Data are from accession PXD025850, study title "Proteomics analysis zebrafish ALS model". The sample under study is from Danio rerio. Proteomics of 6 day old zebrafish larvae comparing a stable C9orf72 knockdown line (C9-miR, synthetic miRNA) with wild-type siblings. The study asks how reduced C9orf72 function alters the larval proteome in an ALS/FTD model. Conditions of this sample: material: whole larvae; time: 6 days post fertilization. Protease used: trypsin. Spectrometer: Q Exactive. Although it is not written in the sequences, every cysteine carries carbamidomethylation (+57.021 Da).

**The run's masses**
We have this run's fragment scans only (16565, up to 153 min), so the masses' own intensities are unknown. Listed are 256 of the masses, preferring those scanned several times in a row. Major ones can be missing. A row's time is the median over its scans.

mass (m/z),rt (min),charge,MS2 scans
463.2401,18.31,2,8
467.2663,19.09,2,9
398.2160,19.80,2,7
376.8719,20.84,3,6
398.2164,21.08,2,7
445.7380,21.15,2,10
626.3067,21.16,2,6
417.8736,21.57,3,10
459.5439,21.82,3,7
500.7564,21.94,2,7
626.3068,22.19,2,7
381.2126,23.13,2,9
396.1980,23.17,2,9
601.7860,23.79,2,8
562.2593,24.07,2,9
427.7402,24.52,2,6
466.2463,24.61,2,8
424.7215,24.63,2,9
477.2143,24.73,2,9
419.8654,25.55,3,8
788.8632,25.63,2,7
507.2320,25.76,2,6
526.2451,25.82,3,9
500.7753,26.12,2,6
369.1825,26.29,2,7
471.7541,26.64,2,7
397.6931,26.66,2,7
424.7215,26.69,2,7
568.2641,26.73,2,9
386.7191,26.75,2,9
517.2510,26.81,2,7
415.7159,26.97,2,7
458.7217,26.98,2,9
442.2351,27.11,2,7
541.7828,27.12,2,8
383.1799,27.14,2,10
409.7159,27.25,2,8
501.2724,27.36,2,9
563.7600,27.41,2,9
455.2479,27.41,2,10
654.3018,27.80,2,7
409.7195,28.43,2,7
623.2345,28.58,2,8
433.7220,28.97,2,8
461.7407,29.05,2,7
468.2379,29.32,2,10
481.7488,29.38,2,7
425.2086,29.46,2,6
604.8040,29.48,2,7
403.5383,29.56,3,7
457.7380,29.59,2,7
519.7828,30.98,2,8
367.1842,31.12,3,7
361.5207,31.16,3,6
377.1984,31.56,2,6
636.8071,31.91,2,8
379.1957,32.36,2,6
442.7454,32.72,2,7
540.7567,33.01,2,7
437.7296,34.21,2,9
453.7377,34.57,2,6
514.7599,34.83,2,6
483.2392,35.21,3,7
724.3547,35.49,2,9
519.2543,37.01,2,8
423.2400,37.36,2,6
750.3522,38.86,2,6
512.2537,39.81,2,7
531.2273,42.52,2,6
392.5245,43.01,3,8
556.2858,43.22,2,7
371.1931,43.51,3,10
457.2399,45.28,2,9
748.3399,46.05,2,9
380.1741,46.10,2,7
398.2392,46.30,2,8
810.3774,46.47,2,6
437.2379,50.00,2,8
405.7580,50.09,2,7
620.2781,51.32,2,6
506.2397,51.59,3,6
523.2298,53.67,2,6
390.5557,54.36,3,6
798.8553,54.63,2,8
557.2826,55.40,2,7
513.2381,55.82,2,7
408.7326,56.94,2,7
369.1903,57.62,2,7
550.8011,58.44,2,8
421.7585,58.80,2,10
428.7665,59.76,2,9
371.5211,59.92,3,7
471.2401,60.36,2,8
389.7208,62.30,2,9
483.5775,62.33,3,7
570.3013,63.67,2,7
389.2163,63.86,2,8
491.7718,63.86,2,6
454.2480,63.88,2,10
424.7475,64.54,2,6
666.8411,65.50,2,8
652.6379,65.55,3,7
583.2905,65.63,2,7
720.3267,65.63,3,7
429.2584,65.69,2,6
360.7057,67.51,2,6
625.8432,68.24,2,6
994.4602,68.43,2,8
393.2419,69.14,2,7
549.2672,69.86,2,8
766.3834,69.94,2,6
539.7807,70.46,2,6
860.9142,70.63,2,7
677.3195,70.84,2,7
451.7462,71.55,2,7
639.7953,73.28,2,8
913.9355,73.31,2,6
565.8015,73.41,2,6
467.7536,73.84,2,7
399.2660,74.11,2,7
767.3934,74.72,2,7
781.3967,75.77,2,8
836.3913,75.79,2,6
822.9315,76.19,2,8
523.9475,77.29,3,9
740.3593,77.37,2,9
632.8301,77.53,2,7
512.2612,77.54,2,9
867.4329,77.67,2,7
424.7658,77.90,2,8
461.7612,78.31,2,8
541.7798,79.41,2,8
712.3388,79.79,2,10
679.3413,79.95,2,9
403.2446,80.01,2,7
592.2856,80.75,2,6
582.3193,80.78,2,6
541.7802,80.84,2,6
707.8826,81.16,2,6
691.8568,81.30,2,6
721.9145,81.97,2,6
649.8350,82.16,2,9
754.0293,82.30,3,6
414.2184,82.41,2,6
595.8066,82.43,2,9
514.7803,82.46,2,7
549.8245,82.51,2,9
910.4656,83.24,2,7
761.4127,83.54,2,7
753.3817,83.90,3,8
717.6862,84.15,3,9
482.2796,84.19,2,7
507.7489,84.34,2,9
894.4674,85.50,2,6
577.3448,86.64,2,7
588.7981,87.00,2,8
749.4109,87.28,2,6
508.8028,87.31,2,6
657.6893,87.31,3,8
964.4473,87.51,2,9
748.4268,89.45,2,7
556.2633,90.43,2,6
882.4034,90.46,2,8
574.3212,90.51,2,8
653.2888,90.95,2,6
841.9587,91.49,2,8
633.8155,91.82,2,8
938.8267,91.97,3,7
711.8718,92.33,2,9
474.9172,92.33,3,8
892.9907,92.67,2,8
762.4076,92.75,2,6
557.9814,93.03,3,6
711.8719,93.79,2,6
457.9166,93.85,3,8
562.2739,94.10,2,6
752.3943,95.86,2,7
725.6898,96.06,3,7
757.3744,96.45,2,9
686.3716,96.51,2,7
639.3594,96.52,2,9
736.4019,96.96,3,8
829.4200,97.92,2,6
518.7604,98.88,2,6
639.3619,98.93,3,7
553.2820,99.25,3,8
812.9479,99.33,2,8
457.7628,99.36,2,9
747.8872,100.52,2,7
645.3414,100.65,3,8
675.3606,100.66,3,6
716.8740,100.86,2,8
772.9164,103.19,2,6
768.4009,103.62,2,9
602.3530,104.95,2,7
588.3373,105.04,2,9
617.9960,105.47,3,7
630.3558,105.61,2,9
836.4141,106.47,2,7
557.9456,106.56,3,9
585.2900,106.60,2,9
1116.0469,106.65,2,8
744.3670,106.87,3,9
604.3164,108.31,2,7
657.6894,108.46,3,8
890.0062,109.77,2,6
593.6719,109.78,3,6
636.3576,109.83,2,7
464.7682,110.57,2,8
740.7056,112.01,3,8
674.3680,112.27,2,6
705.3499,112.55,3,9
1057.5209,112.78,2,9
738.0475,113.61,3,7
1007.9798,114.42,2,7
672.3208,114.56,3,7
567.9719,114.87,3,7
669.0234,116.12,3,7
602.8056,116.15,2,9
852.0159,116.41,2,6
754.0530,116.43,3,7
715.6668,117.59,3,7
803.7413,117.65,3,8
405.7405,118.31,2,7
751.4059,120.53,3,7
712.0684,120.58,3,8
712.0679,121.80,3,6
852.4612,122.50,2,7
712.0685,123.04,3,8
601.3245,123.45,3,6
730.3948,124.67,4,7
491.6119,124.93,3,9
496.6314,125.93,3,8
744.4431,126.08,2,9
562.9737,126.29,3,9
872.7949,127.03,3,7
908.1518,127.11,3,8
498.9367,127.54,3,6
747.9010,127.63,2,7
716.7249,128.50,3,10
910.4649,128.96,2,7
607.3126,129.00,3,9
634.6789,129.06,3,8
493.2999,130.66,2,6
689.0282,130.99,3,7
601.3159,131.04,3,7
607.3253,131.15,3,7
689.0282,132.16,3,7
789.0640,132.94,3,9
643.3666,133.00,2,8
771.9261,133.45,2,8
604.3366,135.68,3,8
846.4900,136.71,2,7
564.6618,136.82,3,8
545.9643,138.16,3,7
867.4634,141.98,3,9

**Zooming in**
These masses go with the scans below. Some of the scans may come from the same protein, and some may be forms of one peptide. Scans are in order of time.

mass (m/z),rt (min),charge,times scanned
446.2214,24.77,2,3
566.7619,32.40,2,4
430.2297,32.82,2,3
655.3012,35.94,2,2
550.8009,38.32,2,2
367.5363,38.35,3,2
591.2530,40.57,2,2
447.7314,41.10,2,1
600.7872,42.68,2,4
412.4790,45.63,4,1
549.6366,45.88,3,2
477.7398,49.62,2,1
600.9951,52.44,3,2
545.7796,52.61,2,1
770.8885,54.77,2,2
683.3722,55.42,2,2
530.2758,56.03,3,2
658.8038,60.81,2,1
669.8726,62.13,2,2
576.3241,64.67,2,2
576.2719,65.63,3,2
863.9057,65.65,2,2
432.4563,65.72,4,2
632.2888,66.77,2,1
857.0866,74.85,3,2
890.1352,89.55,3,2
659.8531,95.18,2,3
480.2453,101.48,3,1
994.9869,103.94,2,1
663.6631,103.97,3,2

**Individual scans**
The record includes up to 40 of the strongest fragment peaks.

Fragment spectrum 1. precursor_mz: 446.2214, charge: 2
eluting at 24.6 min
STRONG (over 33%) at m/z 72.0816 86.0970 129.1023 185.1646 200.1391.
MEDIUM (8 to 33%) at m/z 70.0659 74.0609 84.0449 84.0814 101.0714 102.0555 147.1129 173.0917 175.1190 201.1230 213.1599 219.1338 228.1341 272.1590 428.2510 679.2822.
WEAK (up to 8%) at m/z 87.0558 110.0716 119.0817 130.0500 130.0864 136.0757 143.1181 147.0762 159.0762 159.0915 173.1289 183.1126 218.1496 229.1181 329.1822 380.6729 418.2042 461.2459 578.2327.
Identified fragments: 175.1190 = y1 +R, 418.2042 = y4 +GAD, 578.2327 = y5 +C, 679.2822 = y6 +T, 213.1599 = b2 +IV, 380.6729 = y7-18^2, 185.1646 = a2, 173.1289 = int VT-28, 183.1126 = int VT-18, 201.1230 = int VT, 72.0816 = immonium V, 74.0609 = immonium T, 86.0970 = immonium L/I
Call: IVTCGADR
Probability correct: 70%

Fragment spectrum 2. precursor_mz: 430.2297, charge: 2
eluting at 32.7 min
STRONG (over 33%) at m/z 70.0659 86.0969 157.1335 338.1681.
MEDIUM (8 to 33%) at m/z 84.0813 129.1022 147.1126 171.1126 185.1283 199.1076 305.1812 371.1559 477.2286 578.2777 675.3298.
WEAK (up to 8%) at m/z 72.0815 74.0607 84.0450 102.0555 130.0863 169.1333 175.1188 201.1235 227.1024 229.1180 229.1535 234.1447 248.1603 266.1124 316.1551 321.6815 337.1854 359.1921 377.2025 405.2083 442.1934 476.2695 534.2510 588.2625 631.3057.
Identified fragments: 147.1126 = y1 +K, 234.1447 = y2 +S, 305.1812 = y3 +A, 477.2286 = y5 +GD, 578.2777 = y6 +T, 675.3298 = y7 +P, 338.1681 = y7^2, 185.1283 = b2 +AL, 129.1022 = y1-18, 130.0863 = y1-17, 157.1335 = a2, 171.1126 = int PT-28, 199.1076 = int PT, 371.1559 = int PTGD, 442.1934 = int PTGDA, 70.0659 = immonium P, 74.0607 = immonium T, 84.0813 = immonium K-17, 86.0969 = immonium L/I
Call: ALPTGDASK
Probability correct: 99%

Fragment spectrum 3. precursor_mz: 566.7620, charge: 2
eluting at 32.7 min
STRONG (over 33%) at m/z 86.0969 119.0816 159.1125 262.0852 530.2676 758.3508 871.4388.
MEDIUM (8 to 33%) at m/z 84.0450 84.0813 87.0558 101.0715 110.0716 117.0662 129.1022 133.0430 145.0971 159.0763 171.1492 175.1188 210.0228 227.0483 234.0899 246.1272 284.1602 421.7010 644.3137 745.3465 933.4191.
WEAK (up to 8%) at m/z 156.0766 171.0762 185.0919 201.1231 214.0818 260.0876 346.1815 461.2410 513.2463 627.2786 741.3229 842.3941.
Identified fragments: 175.1188 = y1 +R, 346.1815 = y3 +GN, 530.2676 = y5 +PS, 644.3137 = y6 +N, 758.3508 = y7 +N, 871.4388 = y8 +I, 262.0852 = b2 +TC, 513.2463 = y5-17, 627.2786 = y6-17, 741.3229 = y7-17, 234.0899 = a2, 185.0919 = int PS, 86.0969 = immonium L/I, 87.0558 = immonium N, 133.0430 = immonium C(cam)
Call: TCINNPSGNR
Probability correct: 99%

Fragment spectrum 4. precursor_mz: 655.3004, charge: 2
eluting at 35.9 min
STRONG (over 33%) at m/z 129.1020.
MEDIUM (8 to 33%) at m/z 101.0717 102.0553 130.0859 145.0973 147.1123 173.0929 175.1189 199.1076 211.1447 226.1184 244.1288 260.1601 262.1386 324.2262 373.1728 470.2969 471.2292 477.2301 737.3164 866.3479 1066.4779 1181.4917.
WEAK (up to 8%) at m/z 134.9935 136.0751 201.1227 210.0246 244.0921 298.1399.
Identified fragments: 147.1123 = y1 +K, 262.1386 = y2 +D, 737.3164 = y6, 866.3479 = y7 +E, 1066.4779 = y9 +TV, 1181.4917 = y10 +D, 244.1288 = b2 +KD, 129.1020 = y1-18, 130.0859 = y1-17, 373.1728 = y3-18, 226.1184 = b2-18, 102.0553 = immonium E
Call: KDTVECSVEDK
Probability correct: 99%

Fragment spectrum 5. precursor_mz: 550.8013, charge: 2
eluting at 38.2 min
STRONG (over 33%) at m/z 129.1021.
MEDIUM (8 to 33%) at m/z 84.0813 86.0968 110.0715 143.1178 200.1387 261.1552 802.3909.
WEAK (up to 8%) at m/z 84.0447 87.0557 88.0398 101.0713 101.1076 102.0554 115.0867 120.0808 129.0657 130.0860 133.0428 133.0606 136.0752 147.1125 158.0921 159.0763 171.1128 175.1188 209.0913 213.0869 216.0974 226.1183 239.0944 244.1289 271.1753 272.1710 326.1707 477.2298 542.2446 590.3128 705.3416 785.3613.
Identified fragments: 147.1125 = y1 +K, 261.1552 = y2 +N, 477.2298 = y4 +TD, 590.3128 = y5 +I, 705.3416 = y6 +D, 802.3909 = y7 +P, 171.1128 = b2 +VA, 129.1021 = y1-18, 130.0860 = y1-17, 244.1289 = y2-17, 785.3613 = y7-17, 143.1178 = a2, 326.1707 = int PDI, 542.2446 = int PDITD, 84.0813 = immonium K-17, 86.0968 = immonium L/I, 87.0557 = immonium N, 88.0398 = immonium D, 101.1076 = immonium K
Call: VAKPDITDNK
Probability correct: 99%

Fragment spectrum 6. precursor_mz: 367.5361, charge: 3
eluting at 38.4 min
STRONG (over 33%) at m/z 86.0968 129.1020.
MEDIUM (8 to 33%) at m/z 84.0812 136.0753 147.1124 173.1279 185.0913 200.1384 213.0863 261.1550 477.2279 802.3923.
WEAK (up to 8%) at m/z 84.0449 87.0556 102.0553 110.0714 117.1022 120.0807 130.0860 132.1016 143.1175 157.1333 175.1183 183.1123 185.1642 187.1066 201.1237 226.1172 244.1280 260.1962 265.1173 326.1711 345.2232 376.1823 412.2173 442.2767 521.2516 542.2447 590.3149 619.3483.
The same neutral mass as scan 5, in a different charge state and at about the same time. Recurring here: scan 5's y1, y2, y4, y5 and y7.
Identified fragments: 147.1124 = y1 +K, 261.1550 = y2 +N, 376.1823 = y3 +D, 477.2279 = y4 +T, 590.3149 = y5 +I, 802.3923 = y7 +PD, 129.1020 = y1-18, 130.0860 = y1-17, 244.1280 = y2-17, 143.1175 = a2, 326.1711 = int PDI, 412.2173 = int AKPD, 542.2447 = int PDITD, 84.0812 = immonium K-17, 86.0968 = immonium L/I, 87.0556 = immonium N
Call: VAKPDITDNK
Probability correct: 99%

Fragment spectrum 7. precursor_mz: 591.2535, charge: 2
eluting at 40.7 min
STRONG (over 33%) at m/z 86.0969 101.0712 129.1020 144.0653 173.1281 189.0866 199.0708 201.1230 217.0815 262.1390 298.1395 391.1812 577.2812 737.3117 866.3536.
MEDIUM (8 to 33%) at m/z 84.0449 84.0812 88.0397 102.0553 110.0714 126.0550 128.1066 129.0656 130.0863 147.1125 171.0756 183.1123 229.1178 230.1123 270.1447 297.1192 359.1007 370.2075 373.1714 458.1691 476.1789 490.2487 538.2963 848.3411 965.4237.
Against scan 4, this peptide measures about 128.09 Da lighter. The peaks in common include that scan's y1, y2, y6 and y7.
Identified fragments: 147.1125 = y1 +K, 262.1390 = y2 +D, 391.1812 = y3 +E, 490.2487 = y4 +V, 577.2812 = y5 +S, 737.3117 = y6 +C, 866.3536 = y7 +E, 965.4237 = y8 +V, 217.0815 = b2 +DT, 129.1020 = y1-18, 130.0863 = y1-17, 373.1714 = y3-18, 848.3411 = y7-18, 199.0708 = b2-18, 298.1395 = b3-18, 88.0397 = a1, 189.0866 = a2, 173.1281 = int TV-28, 183.1123 = int TV-18, 201.1230 = int TV, 229.1178 = int VE, 476.1789 = int VECS, 84.0449 = immonium E-18, 84.0812 = immonium K-17, 102.0553 = immonium E
Call: DTVECSVEDK
Probability correct: 99%

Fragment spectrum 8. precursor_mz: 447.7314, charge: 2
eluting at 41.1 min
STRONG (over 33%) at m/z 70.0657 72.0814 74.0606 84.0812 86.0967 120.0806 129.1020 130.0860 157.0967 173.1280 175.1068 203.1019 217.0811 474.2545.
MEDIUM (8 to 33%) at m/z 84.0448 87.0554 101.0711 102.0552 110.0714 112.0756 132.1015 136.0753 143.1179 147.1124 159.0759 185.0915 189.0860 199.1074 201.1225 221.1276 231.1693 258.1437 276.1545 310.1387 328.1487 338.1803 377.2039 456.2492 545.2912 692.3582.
Identified fragments: 147.1124 = y1 +K, 276.1545 = y2 +E, 377.2039 = y3 +T, 474.2545 = y4 +P, 545.2912 = y5 +A, 692.3582 = y6 +F, 203.1019 = b2 +TT, 129.1020 = y1-18, 130.0860 = y1-17, 258.1437 = y2-18, 185.0915 = b2-18, 74.0606 = a1, 175.1068 = a2, 199.1074 = int PT, 310.1387 = int PTE-18, 328.1487 = int PTE, 70.0657 = immonium P, 84.0448 = immonium E-18, 84.0812 = immonium K-17, 102.0552 = immonium E, 120.0806 = immonium F
Call: TTFAPTEK
Probability correct: 99%

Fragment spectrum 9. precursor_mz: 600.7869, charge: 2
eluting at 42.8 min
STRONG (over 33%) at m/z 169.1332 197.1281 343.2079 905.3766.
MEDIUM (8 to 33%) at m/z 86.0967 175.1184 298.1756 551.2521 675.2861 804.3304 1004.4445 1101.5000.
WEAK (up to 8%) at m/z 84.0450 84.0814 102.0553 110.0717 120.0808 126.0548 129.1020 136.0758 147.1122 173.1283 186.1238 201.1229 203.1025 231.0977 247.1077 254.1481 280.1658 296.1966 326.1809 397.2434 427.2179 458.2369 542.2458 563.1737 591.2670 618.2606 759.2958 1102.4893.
Identified fragments: 175.1184 = y1 +R, 343.2079 = y3 +PA, 458.2369 = y4 +D, 618.2606 = y5 +C, 675.2861 = y6 +G, 804.3304 = y7 +E, 905.3766 = y8 +T, 1004.4445 = y9 +V, 1101.5000 = y10 +P, 551.2521 = y10^2, 197.1281 = b2 +VP, 296.1966 = b3 +V, 397.2434 = b4 +T, 326.1809 = y3-17, 542.2458 = y10-18^2, 169.1332 = a2, 173.1283 = int VT-28, 201.1229 = int VT, 203.1025 = int TE-28, 231.0977 = int TE, 280.1658 = int PVT-18, 298.1756 = int PVT, 427.2179 = int PVTE, 84.0450 = immonium E-18, 102.0553 = immonium E
Call: VPVTEGCDPAR
Probability correct: 99%

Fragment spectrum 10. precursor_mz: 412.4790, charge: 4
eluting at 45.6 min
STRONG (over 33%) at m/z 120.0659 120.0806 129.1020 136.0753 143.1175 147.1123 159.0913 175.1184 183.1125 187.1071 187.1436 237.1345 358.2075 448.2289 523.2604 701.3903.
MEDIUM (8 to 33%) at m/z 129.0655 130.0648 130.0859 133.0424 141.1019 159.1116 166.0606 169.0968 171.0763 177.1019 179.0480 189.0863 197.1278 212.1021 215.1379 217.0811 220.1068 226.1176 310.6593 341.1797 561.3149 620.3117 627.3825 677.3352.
Identified fragments: 147.1123 = y1 +K, 358.2075 = y3 +PN, 701.3903 = y6 +TNK, 237.1345 = b2 +VH, 448.2289 = b5 +GPG, 561.3149 = b6 +L, 129.1020 = y1-18, 130.0859 = y1-17, 341.1797 = y3-17, 212.1021 = int GPG
Call: VHGPGLQSGITNKPNK
Probability correct: 90%

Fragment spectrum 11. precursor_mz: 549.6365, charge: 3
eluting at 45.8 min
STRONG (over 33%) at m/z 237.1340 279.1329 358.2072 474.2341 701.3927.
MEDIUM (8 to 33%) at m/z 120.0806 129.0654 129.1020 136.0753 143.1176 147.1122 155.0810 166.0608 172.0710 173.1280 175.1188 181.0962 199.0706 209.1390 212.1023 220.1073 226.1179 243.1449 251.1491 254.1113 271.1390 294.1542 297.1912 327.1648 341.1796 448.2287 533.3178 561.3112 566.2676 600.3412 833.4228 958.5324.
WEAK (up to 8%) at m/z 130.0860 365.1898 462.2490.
The same neutral mass as scan 10, in a different charge state and at about the same time. The peaks in common include that scan's b2, b5, b6, y1, y3 and y6.
Identified fragments: 147.1122 = y1 +K, 358.2072 = y3 +PN, 600.3412 = y5 +NK, 701.3927 = y6 +T, 958.5324 = y9 +SGI, 237.1340 = b2 +VH, 294.1542 = b3 +G, 448.2287 = b5 +PG, 561.3112 = b6 +L, 833.4228 = b9 +QSG, 129.1020 = y1-18, 130.0860 = y1-17, 243.1449 = y2-18, 341.1796 = y3-17, 209.1390 = a2, 533.3178 = a6, 212.1023 = int GPG
Call: VHGPGLQSGITNKPNK
Probability correct: 99%

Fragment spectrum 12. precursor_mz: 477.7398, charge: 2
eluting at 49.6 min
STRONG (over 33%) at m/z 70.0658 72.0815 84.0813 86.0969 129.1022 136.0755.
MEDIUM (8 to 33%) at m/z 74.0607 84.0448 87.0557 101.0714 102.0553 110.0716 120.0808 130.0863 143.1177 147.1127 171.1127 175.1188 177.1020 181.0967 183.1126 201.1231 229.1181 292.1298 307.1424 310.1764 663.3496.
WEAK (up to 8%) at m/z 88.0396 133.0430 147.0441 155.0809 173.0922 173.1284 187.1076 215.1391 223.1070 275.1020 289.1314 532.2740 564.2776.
Identified fragments: 147.1127 = y1 +K, 307.1424 = y2 +C, 564.2776 = y5 +GSI, 663.3496 = y6 +V, 292.1298 = b2 +YQ, 129.1022 = y1-18, 130.0863 = y1-17, 289.1314 = y2-18, 275.1020 = b2-17, 173.1284 = int SI-28, 183.1126 = int SI-18, 201.1231 = int SI, 72.0815 = immonium V, 84.0448 = immonium Q-17, 84.0813 = immonium K-17, 86.0969 = immonium L/I, 101.0714 = immonium Q, 133.0430 = immonium C(cam), 136.0755 = immonium Y
Call: YQVGSICK
Probability correct: 95%

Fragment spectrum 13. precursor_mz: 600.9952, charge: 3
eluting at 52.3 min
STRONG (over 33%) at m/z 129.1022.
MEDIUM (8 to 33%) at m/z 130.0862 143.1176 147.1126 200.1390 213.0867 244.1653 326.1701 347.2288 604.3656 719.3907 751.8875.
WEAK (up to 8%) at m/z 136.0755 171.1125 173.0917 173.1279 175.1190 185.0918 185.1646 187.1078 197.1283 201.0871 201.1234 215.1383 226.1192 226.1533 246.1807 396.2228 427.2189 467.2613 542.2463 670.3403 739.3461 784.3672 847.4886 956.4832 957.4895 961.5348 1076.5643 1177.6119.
Relative to scan 5, this peptide measures about 700.38 Da heavier. The peaks in common include that scan's b2 and y1. Shifted by that mass: that scan's y2 to 961.5348 (y9 here), y4 to 1177.6119 (y11 here).
Identified fragments: 147.1126 = y1 +K, 246.1807 = y2 +V, 347.2288 = y3 +T, 604.3656 = y6 +GTV, 719.3907 = y7 +D, 847.4886 = y8 +K, 961.5348 = y9 +N, 1076.5643 = y10 +D, 1177.6119 = y11 +T, 751.8875 = y14^2 +PDI, 171.1125 = b2 +VA, 129.1022 = y1-18, 130.0862 = y1-17, 215.1383 = y4-17^2, 143.1176 = a2, 326.1701 = int PDI, 427.2189 = int PDIT, 542.2463 = int PDITD
Call: VAKPDITDNKDGTVTVK
Probability correct: 99%

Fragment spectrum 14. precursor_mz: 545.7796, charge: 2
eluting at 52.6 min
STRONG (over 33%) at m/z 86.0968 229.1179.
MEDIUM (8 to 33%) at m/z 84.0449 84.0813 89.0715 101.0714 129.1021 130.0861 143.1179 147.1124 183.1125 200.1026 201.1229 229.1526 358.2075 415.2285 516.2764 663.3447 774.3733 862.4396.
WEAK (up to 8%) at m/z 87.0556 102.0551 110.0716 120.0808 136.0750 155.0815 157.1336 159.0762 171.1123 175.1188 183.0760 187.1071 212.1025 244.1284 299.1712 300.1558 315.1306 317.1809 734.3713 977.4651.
Identified fragments: 147.1124 = y1 +K, 358.2075 = y3 +PN, 415.2285 = y4 +G, 516.2764 = y5 +T, 663.3447 = y6 +F, 862.4396 = y8 +AQ, 977.4651 = y9 +D, 229.1179 = b2 +LD, 300.1558 = b3 +A, 129.1021 = y1-18, 130.0861 = y1-17, 244.1284 = y2-17, 774.3733 = y7-17, 201.1229 = a2, 155.0815 = int GP, 159.0762 = int TG, 200.1026 = int AQ, 212.1025 = int PN, 315.1306 = int DAQ, 84.0449 = immonium Q-17, 84.0813 = immonium K-17, 86.0968 = immonium L/I, 87.0556 = immonium N, 101.0714 = immonium Q, 120.0808 = immonium F
Call: LDAQFTGPNK
Probability correct: 99%

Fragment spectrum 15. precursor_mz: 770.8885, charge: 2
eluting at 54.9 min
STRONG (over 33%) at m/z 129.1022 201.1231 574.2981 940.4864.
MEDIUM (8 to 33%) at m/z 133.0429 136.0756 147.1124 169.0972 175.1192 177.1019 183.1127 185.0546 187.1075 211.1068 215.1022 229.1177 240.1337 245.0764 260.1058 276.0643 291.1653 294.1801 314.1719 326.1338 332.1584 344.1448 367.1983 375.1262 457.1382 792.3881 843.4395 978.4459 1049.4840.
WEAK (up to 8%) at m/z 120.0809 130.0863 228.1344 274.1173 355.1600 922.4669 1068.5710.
Identified fragments: 147.1124 = y1 +K, 291.1653 = y3 +GS, 574.2981 = y5 +PW, 843.4395 = y8 +APT, 940.4864 = y9 +P, 1068.5710 = y10 +K, 229.1177 = b2 +EV, 344.1448 = b3 +D, 129.1022 = y1-18, 130.0863 = y1-17, 211.1068 = b2-18, 326.1338 = b3-18, 201.1231 = a2, 367.1983 = int PAPT
Call: EVDEKPAPTPWGSK
Probability correct: 99%

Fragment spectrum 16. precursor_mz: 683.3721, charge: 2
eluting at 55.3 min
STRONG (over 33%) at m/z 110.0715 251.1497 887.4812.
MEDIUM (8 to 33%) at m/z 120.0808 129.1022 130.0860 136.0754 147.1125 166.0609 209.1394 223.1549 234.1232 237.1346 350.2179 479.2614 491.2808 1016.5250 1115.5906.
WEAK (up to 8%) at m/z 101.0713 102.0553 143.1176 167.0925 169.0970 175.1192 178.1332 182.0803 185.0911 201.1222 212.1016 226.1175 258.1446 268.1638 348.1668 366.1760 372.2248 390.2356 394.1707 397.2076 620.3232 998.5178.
Identified fragments: 147.1125 = y1 +K, 390.2356 = y4 +SGV, 491.2808 = y5 +T, 620.3232 = y6 +E, 887.4812 = y9 +PAV, 1016.5250 = y10 +E, 1115.5906 = y11 +V, 251.1497 = b2 +LH, 350.2179 = b3 +V, 479.2614 = b4 +E, 129.1022 = y1-18, 130.0860 = y1-17, 372.2248 = y4-18, 998.5178 = y10-18, 223.1549 = a2, 169.0970 = int PA, 209.1394 = int HV-28, 237.1346 = int HV, 268.1638 = int PAV, 348.1668 = int HVE-18, 366.1760 = int HVE, 397.2076 = int VEPA, 102.0553 = immonium E, 110.0715 = immonium H
Call: LHVEPAVETSGVK
Probability correct: 99%

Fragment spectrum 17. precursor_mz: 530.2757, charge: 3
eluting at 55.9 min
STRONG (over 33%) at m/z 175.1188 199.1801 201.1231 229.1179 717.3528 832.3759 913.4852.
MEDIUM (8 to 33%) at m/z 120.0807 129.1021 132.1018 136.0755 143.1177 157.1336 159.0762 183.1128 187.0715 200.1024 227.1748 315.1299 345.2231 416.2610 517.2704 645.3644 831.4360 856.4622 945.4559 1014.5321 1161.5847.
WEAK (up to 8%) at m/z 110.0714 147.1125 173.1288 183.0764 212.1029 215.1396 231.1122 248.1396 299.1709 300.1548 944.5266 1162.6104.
Relative to scan 14, this peptide measures about 498.26 Da heavier. Shared peaks include scan 14's b2 and b3. Shifted by that mass: that scan's y1 to 645.3644 (y6 here), y3 to 856.4622 (y8 here), y4 to 913.4852 (y9 here), y5 to 1014.5321 (y10 here).
Identified fragments: 175.1188 = y1 +R, 345.2231 = y3 +AV, 517.2704 = y5 +GD, 645.3644 = y6 +K, 856.4622 = y8 +PN, 913.4852 = y9 +G, 1014.5321 = y10 +T, 229.1179 = b2 +LD, 300.1548 = b3 +A, 201.1231 = a2, 315.1299 = int DAQ, 120.0807 = immonium F
Call: LDAQFTGPNKGDAVR
Probability correct: 99%
Apparently also in the isolation window: LLDGEDIQR [z=2] - 227.1748 = b2, 416.2610 = y3, 717.3528 = y6, 832.3759 = y7, 945.4559 = y8

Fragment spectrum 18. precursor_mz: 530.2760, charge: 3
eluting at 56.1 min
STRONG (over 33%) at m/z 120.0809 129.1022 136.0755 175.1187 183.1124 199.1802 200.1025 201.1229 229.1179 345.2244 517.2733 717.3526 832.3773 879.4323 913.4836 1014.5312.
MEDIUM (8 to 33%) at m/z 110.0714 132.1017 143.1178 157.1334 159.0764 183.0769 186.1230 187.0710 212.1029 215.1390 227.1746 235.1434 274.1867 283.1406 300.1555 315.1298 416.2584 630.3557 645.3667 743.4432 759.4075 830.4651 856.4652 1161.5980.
The same precursor as scan 17 and at about the same time. The peaks in common include scan 17's b3, y1, y3, y5, y6, y8, y9 and y10.
Identified fragments: 175.1187 = y1 +R, 274.1867 = y2 +V, 345.2244 = y3 +A, 517.2733 = y5 +GD, 645.3667 = y6 +K, 759.4075 = y7 +N, 856.4652 = y8 +P, 913.4836 = y9 +G, 1014.5312 = y10 +T, 1161.5980 = y11 +F, 229.1179 = b2 +LD, 300.1555 = b3 +A, 201.1229 = a2, 159.0764 = int TG, 186.1230 = int KG, 187.0710 = int DA, 200.1025 = int AQ, 212.1029 = int PN, 315.1298 = int DAQ, 120.0809 = immonium F
Call: LDAQFTGPNKGDAVR
Probability correct: 99%

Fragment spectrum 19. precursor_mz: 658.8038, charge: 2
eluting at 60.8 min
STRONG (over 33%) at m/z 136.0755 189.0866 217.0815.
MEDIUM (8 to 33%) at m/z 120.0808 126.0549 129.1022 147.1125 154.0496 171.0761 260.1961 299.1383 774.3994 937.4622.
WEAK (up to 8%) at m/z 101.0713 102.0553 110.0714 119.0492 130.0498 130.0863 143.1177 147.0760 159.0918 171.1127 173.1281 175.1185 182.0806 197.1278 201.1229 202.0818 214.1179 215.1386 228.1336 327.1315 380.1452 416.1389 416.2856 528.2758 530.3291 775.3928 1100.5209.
Identified fragments: 147.1125 = y1 +K, 260.1961 = y2 +L, 416.2856 = y4 +GV, 530.3291 = y5 +N, 774.3994 = y7 +DE, 937.4622 = y8 +Y, 1100.5209 = y9 +Y, 217.0815 = b2 +SE, 380.1452 = b3 +Y, 129.1022 = y1-18, 130.0863 = y1-17, 189.0866 = a2, 299.1383 = int YY-28, 327.1315 = int YY, 416.1389 = int DENG, 102.0553 = immonium E, 136.0755 = immonium Y
Call: SEYYDENGVLK
Probability correct: 99%

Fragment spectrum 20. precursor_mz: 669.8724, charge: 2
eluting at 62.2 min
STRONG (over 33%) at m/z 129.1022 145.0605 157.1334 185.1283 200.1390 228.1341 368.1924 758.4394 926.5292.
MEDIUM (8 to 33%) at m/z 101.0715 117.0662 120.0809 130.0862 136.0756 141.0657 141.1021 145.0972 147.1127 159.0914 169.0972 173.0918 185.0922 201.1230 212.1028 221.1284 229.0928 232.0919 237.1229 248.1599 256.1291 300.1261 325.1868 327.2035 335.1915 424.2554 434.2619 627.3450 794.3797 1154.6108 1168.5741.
Identified fragments: 147.1127 = y1 +K, 248.1599 = y2 +T, 335.1915 = y3 +S, 434.2619 = y4 +V, 758.4394 = y7 +PNI, 926.5292 = y9 +PA, 1154.6108 = y12 +GGN, 185.1283 = b2 +AL, 129.1022 = y1-18, 130.0862 = y1-17, 157.1334 = a2, 228.1341 = int LGG, 229.0928 = int GGN, 325.1868 = int PNI, 327.2035 = int NIV, 424.2554 = int PNIV
Call: ALGGNPAPNIVSTK
Probability correct: 99%

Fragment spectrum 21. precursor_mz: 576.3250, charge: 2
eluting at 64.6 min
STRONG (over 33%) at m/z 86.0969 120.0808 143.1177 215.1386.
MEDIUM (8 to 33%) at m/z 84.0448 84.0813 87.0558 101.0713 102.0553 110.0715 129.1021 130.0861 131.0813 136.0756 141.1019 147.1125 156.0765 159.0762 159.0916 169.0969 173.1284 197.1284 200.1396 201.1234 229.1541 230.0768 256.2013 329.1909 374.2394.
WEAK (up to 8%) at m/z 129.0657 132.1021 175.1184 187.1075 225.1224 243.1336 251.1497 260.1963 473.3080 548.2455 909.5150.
Identified fragments: 147.1125 = y1 +K, 260.1963 = y2 +I, 374.2394 = y3 +N, 473.3080 = y4 +V, 909.5150 = y8, 243.1336 = b2 +EI, 129.1021 = y1-18, 130.0861 = y1-17, 225.1224 = b2-18, 548.2455 = b5-18, 102.0553 = a1, 215.1386 = a2, 251.1497 = int HL, 84.0448 = immonium E-18, 84.0813 = immonium K-17, 86.0969 = immonium L/I, 87.0558 = immonium N, 110.0715 = immonium H
Call: EIGEHLVNIK
Probability correct: 99%

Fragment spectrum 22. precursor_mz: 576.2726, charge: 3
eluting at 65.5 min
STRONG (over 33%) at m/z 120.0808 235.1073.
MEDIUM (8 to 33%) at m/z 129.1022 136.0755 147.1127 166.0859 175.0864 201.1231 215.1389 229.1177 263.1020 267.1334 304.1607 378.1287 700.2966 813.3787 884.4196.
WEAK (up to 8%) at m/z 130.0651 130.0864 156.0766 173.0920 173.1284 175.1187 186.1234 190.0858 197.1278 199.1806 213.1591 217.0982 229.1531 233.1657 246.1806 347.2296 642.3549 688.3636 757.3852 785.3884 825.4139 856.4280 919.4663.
Identified fragments: 147.1127 = y1 +K, 246.1806 = y2 +V, 347.2296 = y3 +T, 642.3549 = y6 +GTH, 757.3852 = y7 +D, 263.1020 = b2 +DF, 378.1287 = b3 +D, 129.1022 = y1-18, 130.0864 = y1-17, 229.1531 = y2-17, 235.1073 = a2, 173.1284 = int TV-28, 201.1231 = int TV, 229.1177 = int DI, 120.0808 = immonium F
Call: DFDIIDNHDGTHTVK
Probability correct: 99%

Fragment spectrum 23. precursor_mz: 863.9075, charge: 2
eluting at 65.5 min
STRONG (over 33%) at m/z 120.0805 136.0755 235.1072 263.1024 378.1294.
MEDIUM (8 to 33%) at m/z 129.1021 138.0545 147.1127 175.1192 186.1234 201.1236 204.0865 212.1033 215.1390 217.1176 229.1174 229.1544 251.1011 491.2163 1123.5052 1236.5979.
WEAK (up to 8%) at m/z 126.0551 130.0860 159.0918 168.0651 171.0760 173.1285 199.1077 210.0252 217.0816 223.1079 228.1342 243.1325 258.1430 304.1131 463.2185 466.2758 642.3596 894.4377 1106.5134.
Same neutral mass as scan 22, at another charge and at about the same time. Shared peaks include that scan's b2, b3, y1 and y6.
Identified fragments: 147.1127 = y1 +K, 642.3596 = y6, 894.4377 = y8 +HD, 1123.5052 = y10 +DN, 1236.5979 = y11 +I, 263.1024 = b2 +DF, 378.1294 = b3 +D, 491.2163 = b4 +I, 129.1021 = y1-18, 130.0860 = y1-17, 229.1544 = y2-17, 466.2758 = y4-18, 235.1072 = a2, 463.2185 = a4, 173.1285 = int TV-28, 201.1236 = int TV, 229.1174 = int DI, 120.0805 = immonium F
Call: DFDIIDNHDGTHTVK
Probability correct: 99%

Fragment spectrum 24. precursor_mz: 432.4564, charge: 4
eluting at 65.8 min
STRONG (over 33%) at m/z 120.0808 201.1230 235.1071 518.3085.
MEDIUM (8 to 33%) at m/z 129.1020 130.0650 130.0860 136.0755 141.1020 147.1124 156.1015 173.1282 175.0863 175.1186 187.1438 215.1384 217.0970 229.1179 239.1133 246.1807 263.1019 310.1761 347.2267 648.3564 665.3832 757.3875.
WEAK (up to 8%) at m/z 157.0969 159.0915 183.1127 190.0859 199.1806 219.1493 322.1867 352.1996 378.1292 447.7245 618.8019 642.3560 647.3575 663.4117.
Same neutral mass as scan 22, at another charge and at about the same time. Shared peaks include scan 22's b2, b3, y1, y2, y3, y6 and y7.
Identified fragments: 147.1124 = y1 +K, 246.1807 = y2 +V, 347.2267 = y3 +T, 642.3560 = y6 +GTH, 757.3875 = y7 +D, 447.7245 = y8^2 +H, 618.8019 = y11^2 +IDN, 263.1019 = b2 +DF, 378.1292 = b3 +D, 129.1020 = y1-18, 130.0860 = y1-17, 235.1071 = a2, 173.1282 = int TV-28, 183.1127 = int TV-18, 201.1230 = int TV, 229.1179 = int DI, 239.1133 = int TH, 120.0808 = immonium F
Call: DFDIIDNHDGTHTVK
Probability correct: 99%

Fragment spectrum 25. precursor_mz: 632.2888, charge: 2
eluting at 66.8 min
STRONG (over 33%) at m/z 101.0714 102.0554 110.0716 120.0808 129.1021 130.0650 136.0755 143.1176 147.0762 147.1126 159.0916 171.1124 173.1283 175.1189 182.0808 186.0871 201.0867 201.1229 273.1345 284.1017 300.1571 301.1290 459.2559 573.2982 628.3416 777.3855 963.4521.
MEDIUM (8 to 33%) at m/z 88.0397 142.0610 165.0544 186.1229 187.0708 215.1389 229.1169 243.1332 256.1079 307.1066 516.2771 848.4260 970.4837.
Identified fragments: 147.1126 = y1 +K, 459.2559 = y5, 516.2771 = y6 +G, 573.2982 = y7 +G, 777.3855 = y9 +GF, 848.4260 = y10 +A, 963.4521 = y11 +D, 301.1290 = b2 +NW, 129.1021 = y1-18, 284.1017 = b2-17, 273.1345 = a2, 88.0397 = immonium D, 120.0808 = immonium F, 159.0916 = immonium W
Call: NWDAGFGGPGASK
Probability correct: 99%

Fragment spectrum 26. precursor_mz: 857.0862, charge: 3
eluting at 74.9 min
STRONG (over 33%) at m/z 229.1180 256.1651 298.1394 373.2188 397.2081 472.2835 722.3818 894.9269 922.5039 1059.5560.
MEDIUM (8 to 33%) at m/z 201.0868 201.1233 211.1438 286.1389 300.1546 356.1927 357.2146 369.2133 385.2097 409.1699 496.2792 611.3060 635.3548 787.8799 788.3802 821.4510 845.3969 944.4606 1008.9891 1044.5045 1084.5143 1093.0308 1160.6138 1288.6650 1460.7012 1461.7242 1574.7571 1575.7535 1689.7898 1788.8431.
Identified fragments: 373.2188 = y3 +PTR, 472.2835 = y4 +V, 635.3548 = y5 +Y, 722.3818 = y6 +S, 821.4510 = y7 +V, 922.5039 = y8 +T, 1059.5560 = y9 +H, 1160.6138 = y10 +T, 1288.6650 = y11 +Q, 1460.7012 = y13 +GD, 1574.7571 = y14 +N, 787.8799 = y14^2, 1689.7898 = y15 +D, 845.3969 = y15^2, 1788.8431 = y16 +V, 894.9269 = y16^2, 944.4606 = y17^2 +V, 1008.9891 = y18^2 +E, 1044.5045 = y19^2 +A, 1093.0308 = y20^2 +P, 256.1651 = b3 +GVV, 385.2097 = b4 +E, 356.1927 = y3-17, 1084.5143 = y20-17^2, 357.2146 = a4, 201.0868 = int AE, 201.1233 = int TV, 229.1180 = int VE, 298.1394 = int EPA, 300.1546 = int AEV, 397.2081 = int VEPA, 496.2792 = int PAEVV, 611.3060 = int PAEVVD, 788.3802 = y14^2 isotope, 1575.7535 = y14 isotope
Call: GVVEPAEVVDNGDQTHTVSYVPTR
Probability correct: 99%

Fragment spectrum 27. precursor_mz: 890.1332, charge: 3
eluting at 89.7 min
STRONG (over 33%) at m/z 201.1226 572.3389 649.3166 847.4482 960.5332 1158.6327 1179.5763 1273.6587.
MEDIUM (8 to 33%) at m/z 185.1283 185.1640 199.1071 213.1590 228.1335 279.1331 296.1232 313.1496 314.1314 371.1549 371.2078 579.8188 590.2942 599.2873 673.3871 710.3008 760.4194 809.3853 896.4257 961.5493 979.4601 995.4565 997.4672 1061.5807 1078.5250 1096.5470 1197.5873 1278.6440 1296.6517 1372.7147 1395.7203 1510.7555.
Identified fragments: 572.3389 = y5, 673.3871 = y6 +T, 760.4194 = y7 +S, 847.4482 = y8 +S, 960.5332 = y9 +I, 1061.5807 = y10 +T, 1158.6327 = y11 +P, 579.8188 = y11^2, 1273.6587 = y12 +D, 1372.7147 = y13 +V, 185.1283 = b2 +LA, 371.2078 = b3 +W, 809.3853 = b7, 896.4257 = b8 +S, 997.4672 = b9 +T, 1096.5470 = b10 +V, 1197.5873 = b11 +T, 1296.6517 = b12 +V, 1395.7203 = b13 +V, 1510.7555 = b14 +D, 979.4601 = b9-18, 1078.5250 = b10-18, 1179.5763 = b11-18, 590.2942 = b11-18^2, 1278.6440 = b12-18, 199.1071 = int PT, 201.1226 = int TV, 296.1232 = int DPT-18, 313.1496 = int PSQ, 314.1314 = int DPT
Call: LAWVSHDSTVTVVDPTISSTPSQLK
Probability correct: 99%

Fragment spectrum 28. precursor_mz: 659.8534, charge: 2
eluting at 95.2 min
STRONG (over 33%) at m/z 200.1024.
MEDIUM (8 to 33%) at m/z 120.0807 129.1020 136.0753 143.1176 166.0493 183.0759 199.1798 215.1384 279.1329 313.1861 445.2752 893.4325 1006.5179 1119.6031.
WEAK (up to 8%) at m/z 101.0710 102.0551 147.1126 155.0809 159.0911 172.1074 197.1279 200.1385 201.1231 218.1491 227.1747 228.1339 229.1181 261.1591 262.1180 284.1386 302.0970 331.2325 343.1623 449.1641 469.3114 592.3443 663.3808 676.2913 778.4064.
Identified fragments: 147.1126 = y1 +K, 218.1491 = y2 +A, 331.2325 = y3 +L, 445.2752 = y4 +N, 592.3443 = y5 +F, 663.3808 = y6 +A, 778.4064 = y7 +D, 893.4325 = y8 +D, 1006.5179 = y9 +I, 1119.6031 = y10 +L, 200.1024 = b2 +AQ, 313.1861 = b3 +L, 129.1020 = y1-18, 200.1385 = y2-18, 201.1231 = y2-17, 183.0759 = b2-17, 172.1074 = a2, 199.1798 = int LI-28, 227.1747 = int LI, 228.1339 = int NL, 229.1181 = int ID, 262.1180 = int FN, 302.0970 = int DDA, 449.1641 = int DDAF, 101.0710 = immonium Q, 120.0807 = immonium F
Call: AQLIDDAFNLAK
Probability correct: 99%

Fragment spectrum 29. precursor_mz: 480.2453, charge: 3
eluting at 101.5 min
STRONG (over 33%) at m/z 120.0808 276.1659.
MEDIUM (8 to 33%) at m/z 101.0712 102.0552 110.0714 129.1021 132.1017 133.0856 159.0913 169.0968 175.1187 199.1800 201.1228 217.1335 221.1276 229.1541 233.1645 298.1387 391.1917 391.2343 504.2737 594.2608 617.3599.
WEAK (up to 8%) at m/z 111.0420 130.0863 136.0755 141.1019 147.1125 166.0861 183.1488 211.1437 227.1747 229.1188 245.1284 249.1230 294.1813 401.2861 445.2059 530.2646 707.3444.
Identified fragments: 175.1187 = y1 +R, 276.1659 = y2 +T, 391.1917 = y3 +D, 504.2737 = y4 +I, 617.3599 = y5 +I, 249.1230 = b2 +TF, 221.1276 = a2, 141.1019 = int PA-28, 169.0968 = int PA, 199.1800 = int II-28, 201.1228 = int ID-28, 227.1747 = int II, 229.1188 = int ID, 298.1387 = int EPA, 445.2059 = int FEPA, 102.0552 = immonium E, 120.0808 = immonium F
Call: TFEPAEFIIDTR
Probability correct: 99%

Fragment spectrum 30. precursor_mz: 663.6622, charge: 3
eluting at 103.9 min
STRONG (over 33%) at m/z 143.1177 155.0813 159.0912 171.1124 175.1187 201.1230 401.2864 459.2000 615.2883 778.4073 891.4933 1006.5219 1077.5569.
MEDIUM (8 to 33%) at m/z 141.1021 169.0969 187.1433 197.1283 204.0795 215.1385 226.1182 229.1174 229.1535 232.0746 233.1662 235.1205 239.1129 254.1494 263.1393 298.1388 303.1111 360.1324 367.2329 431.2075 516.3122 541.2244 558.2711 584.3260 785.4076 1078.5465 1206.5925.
Identified fragments: 175.1187 = y1 +R, 401.2864 = y3 +II, 516.3122 = y4 +D, 778.4073 = y6 +DF, 891.4933 = y7 +I, 1006.5219 = y8 +D, 1077.5569 = y9 +A, 1206.5925 = y10 +E, 232.0746 = b2 +CA, 303.1111 = b3 +A, 360.1324 = b4 +G, 459.2000 = b5 +V, 558.2711 = b6 +V, 615.2883 = b7 +G, 204.0795 = a2, 431.2075 = a5, 141.1021 = int PA-28, 155.0813 = int GP, 169.0969 = int PA, 201.1230 = int DI-28, 226.1182 = int GPA, 229.1174 = int DI, 254.1494 = int VGP, 298.1388 = int PAE
Call: CAAGVVGPAEADIDFDIIR
Probability correct: 99%

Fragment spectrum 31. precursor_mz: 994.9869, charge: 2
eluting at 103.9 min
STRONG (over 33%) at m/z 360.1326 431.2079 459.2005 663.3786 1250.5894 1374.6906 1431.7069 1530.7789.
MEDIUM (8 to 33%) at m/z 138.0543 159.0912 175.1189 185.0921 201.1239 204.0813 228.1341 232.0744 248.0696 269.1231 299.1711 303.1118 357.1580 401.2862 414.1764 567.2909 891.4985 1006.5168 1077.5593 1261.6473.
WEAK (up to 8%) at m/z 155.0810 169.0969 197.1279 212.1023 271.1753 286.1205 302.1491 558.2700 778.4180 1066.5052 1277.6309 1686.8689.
Same neutral mass as scan 30, at another charge and at about the same time. Shared peaks include that scan's b5, b6, y1, y3, y6, y7, y8 and y9.
Identified fragments: 175.1189 = y1 +R, 401.2862 = y3 +II, 663.3786 = y5 +FD, 778.4180 = y6 +D, 891.4985 = y7 +I, 1006.5168 = y8 +D, 1077.5593 = y9 +A, 1277.6309 = y11 +AE, 1374.6906 = y12 +P, 1431.7069 = y13 +G, 1530.7789 = y14 +V, 1686.8689 = y16 +GV, 232.0744 = b2 +CA, 303.1118 = b3 +A, 360.1326 = b4 +G, 459.2005 = b5 +V, 558.2700 = b6 +V, 271.1753 = y2-17, 204.0813 = a2, 431.2079 = a5, 155.0810 = int GP, 169.0969 = int PA, 228.1341 = int AGV, 299.1711 = int AAGV
Call: CAAGVVGPAEADIDFDIIR
Probability correct: 99%

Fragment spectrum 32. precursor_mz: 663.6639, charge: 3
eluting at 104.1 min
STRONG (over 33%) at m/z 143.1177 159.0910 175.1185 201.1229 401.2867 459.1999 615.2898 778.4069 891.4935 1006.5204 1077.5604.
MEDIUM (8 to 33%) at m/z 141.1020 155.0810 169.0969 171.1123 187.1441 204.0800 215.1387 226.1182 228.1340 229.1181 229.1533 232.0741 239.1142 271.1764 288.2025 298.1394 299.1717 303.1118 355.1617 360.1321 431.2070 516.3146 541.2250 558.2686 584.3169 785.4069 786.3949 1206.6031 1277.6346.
The same precursor as scan 30 and at about the same time. The peaks in common include scan 30's y1, y3, y4, y6, y7, y8, y9 and y10.
Identified fragments: 175.1185 = y1 +R, 288.2025 = y2 +I, 401.2867 = y3 +I, 516.3146 = y4 +D, 778.4069 = y6 +DF, 891.4935 = y7 +I, 1006.5204 = y8 +D, 1077.5604 = y9 +A, 1206.6031 = y10 +E, 1277.6346 = y11 +A, 232.0741 = b2 +CA, 303.1118 = b3 +A, 360.1321 = b4 +G, 459.1999 = b5 +V, 558.2686 = b6 +V, 615.2898 = b7 +G, 271.1764 = y2-17, 204.0800 = a2, 431.2070 = a5, 141.1020 = int PA-28, 155.0810 = int GP, 169.0969 = int PA, 201.1229 = int DI-28, 226.1182 = int GPA, 228.1340 = int AGV, 229.1181 = int DI, 298.1394 = int PAE, 299.1717 = int AAGV, 355.1617 = int GPAE
Call: CAAGVVGPAEADIDFDIIR
Probability correct: 99%

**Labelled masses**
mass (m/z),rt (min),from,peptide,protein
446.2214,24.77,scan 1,IVTCGADR (uncertain),"arpc1a, if the peptide is right"
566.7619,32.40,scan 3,TCINNPSGNR,flna
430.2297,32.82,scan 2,ALPTGDASK,flna
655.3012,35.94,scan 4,KDTVECSVEDK,flna
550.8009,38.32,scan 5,VAKPDITDNK,flna
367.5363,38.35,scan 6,VAKPDITDNK,flna
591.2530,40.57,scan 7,DTVECSVEDK,flna
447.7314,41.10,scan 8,TTFAPTEK,anpepb.1
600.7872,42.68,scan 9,VPVTEGCDPAR,flna
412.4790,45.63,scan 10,VHGPGLQSGITNKPNK,flna
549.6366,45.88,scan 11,VHGPGLQSGITNKPNK,flna
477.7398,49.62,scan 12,YQVGSICK,cpa4
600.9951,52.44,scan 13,VAKPDITDNKDGTVTVK,flna
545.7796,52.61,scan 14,LDAQFTGPNK,flna
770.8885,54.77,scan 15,EVDEKPAPTPWGSK,arpc1a
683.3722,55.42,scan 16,LHVEPAVETSGVK,flna
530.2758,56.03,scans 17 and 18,LDAQFTGPNKGDAVR,flna
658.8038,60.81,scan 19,SEYYDENGVLK,anpepb.1
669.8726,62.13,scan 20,ALGGNPAPNIVSTK,anpepb.1
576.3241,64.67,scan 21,EIGEHLVNIK,flna
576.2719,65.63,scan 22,DFDIIDNHDGTHTVK,flna
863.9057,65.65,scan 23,DFDIIDNHDGTHTVK,flna
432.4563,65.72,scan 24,DFDIIDNHDGTHTVK,flna
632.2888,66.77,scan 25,NWDAGFGGPGASK,cpa4
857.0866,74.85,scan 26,GVVEPAEVVDNGDQTHTVSYVPTR,flna
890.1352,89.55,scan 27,LAWVSHDSTVTVVDPTISSTPSQLK,arpc1a
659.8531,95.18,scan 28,AQLIDDAFNLAK,anpepb.1
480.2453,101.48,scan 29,TFEPAEFIIDTR,flna
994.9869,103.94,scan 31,CAAGVVGPAEADIDFDIIR,flna
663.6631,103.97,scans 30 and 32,CAAGVVGPAEADIDFDIIR,flna

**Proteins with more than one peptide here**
- Scans 2, 3, 4, 5, 6, 7, 9, 10, 11, 13, 14, 16, 17, 18, 21, 22, 23, 24, 26, 29, 30, 31 and 32: 16 peptides of Filamin-A isoform X1 (flna, A0A8M3AYA1). These scans cover residues 429-439, 814-832, 911-940, 1158-1170, 1206-1215, 1258-1268, 1271-1286, 1402-1425, 1546-1554, 1721-1737, 1921-1930 and 1968-1979 of its 2552 residues.
- Scans 8, 19, 20 and 28: 4 peptides of Aminopeptidase (anpepb.1, A4FUN4). These scans cover residues 140-153, 195-205, 267-274 and 657-668 of its 965 residues.
- Scans 12 and 25: 2 peptides of Carboxypeptidase A4 (cpa4, Q6GMH9). These scans cover residues 254-266 and 346-353 of its 417 residues.
- Scans 15 and 27: 2 peptides of Actin-related protein 2/3 complex subunit (arpc1a, Q7ZUQ0). These scans cover residues 175-188 and 219-243 of its 370 residues. Scan 1 may belong here too.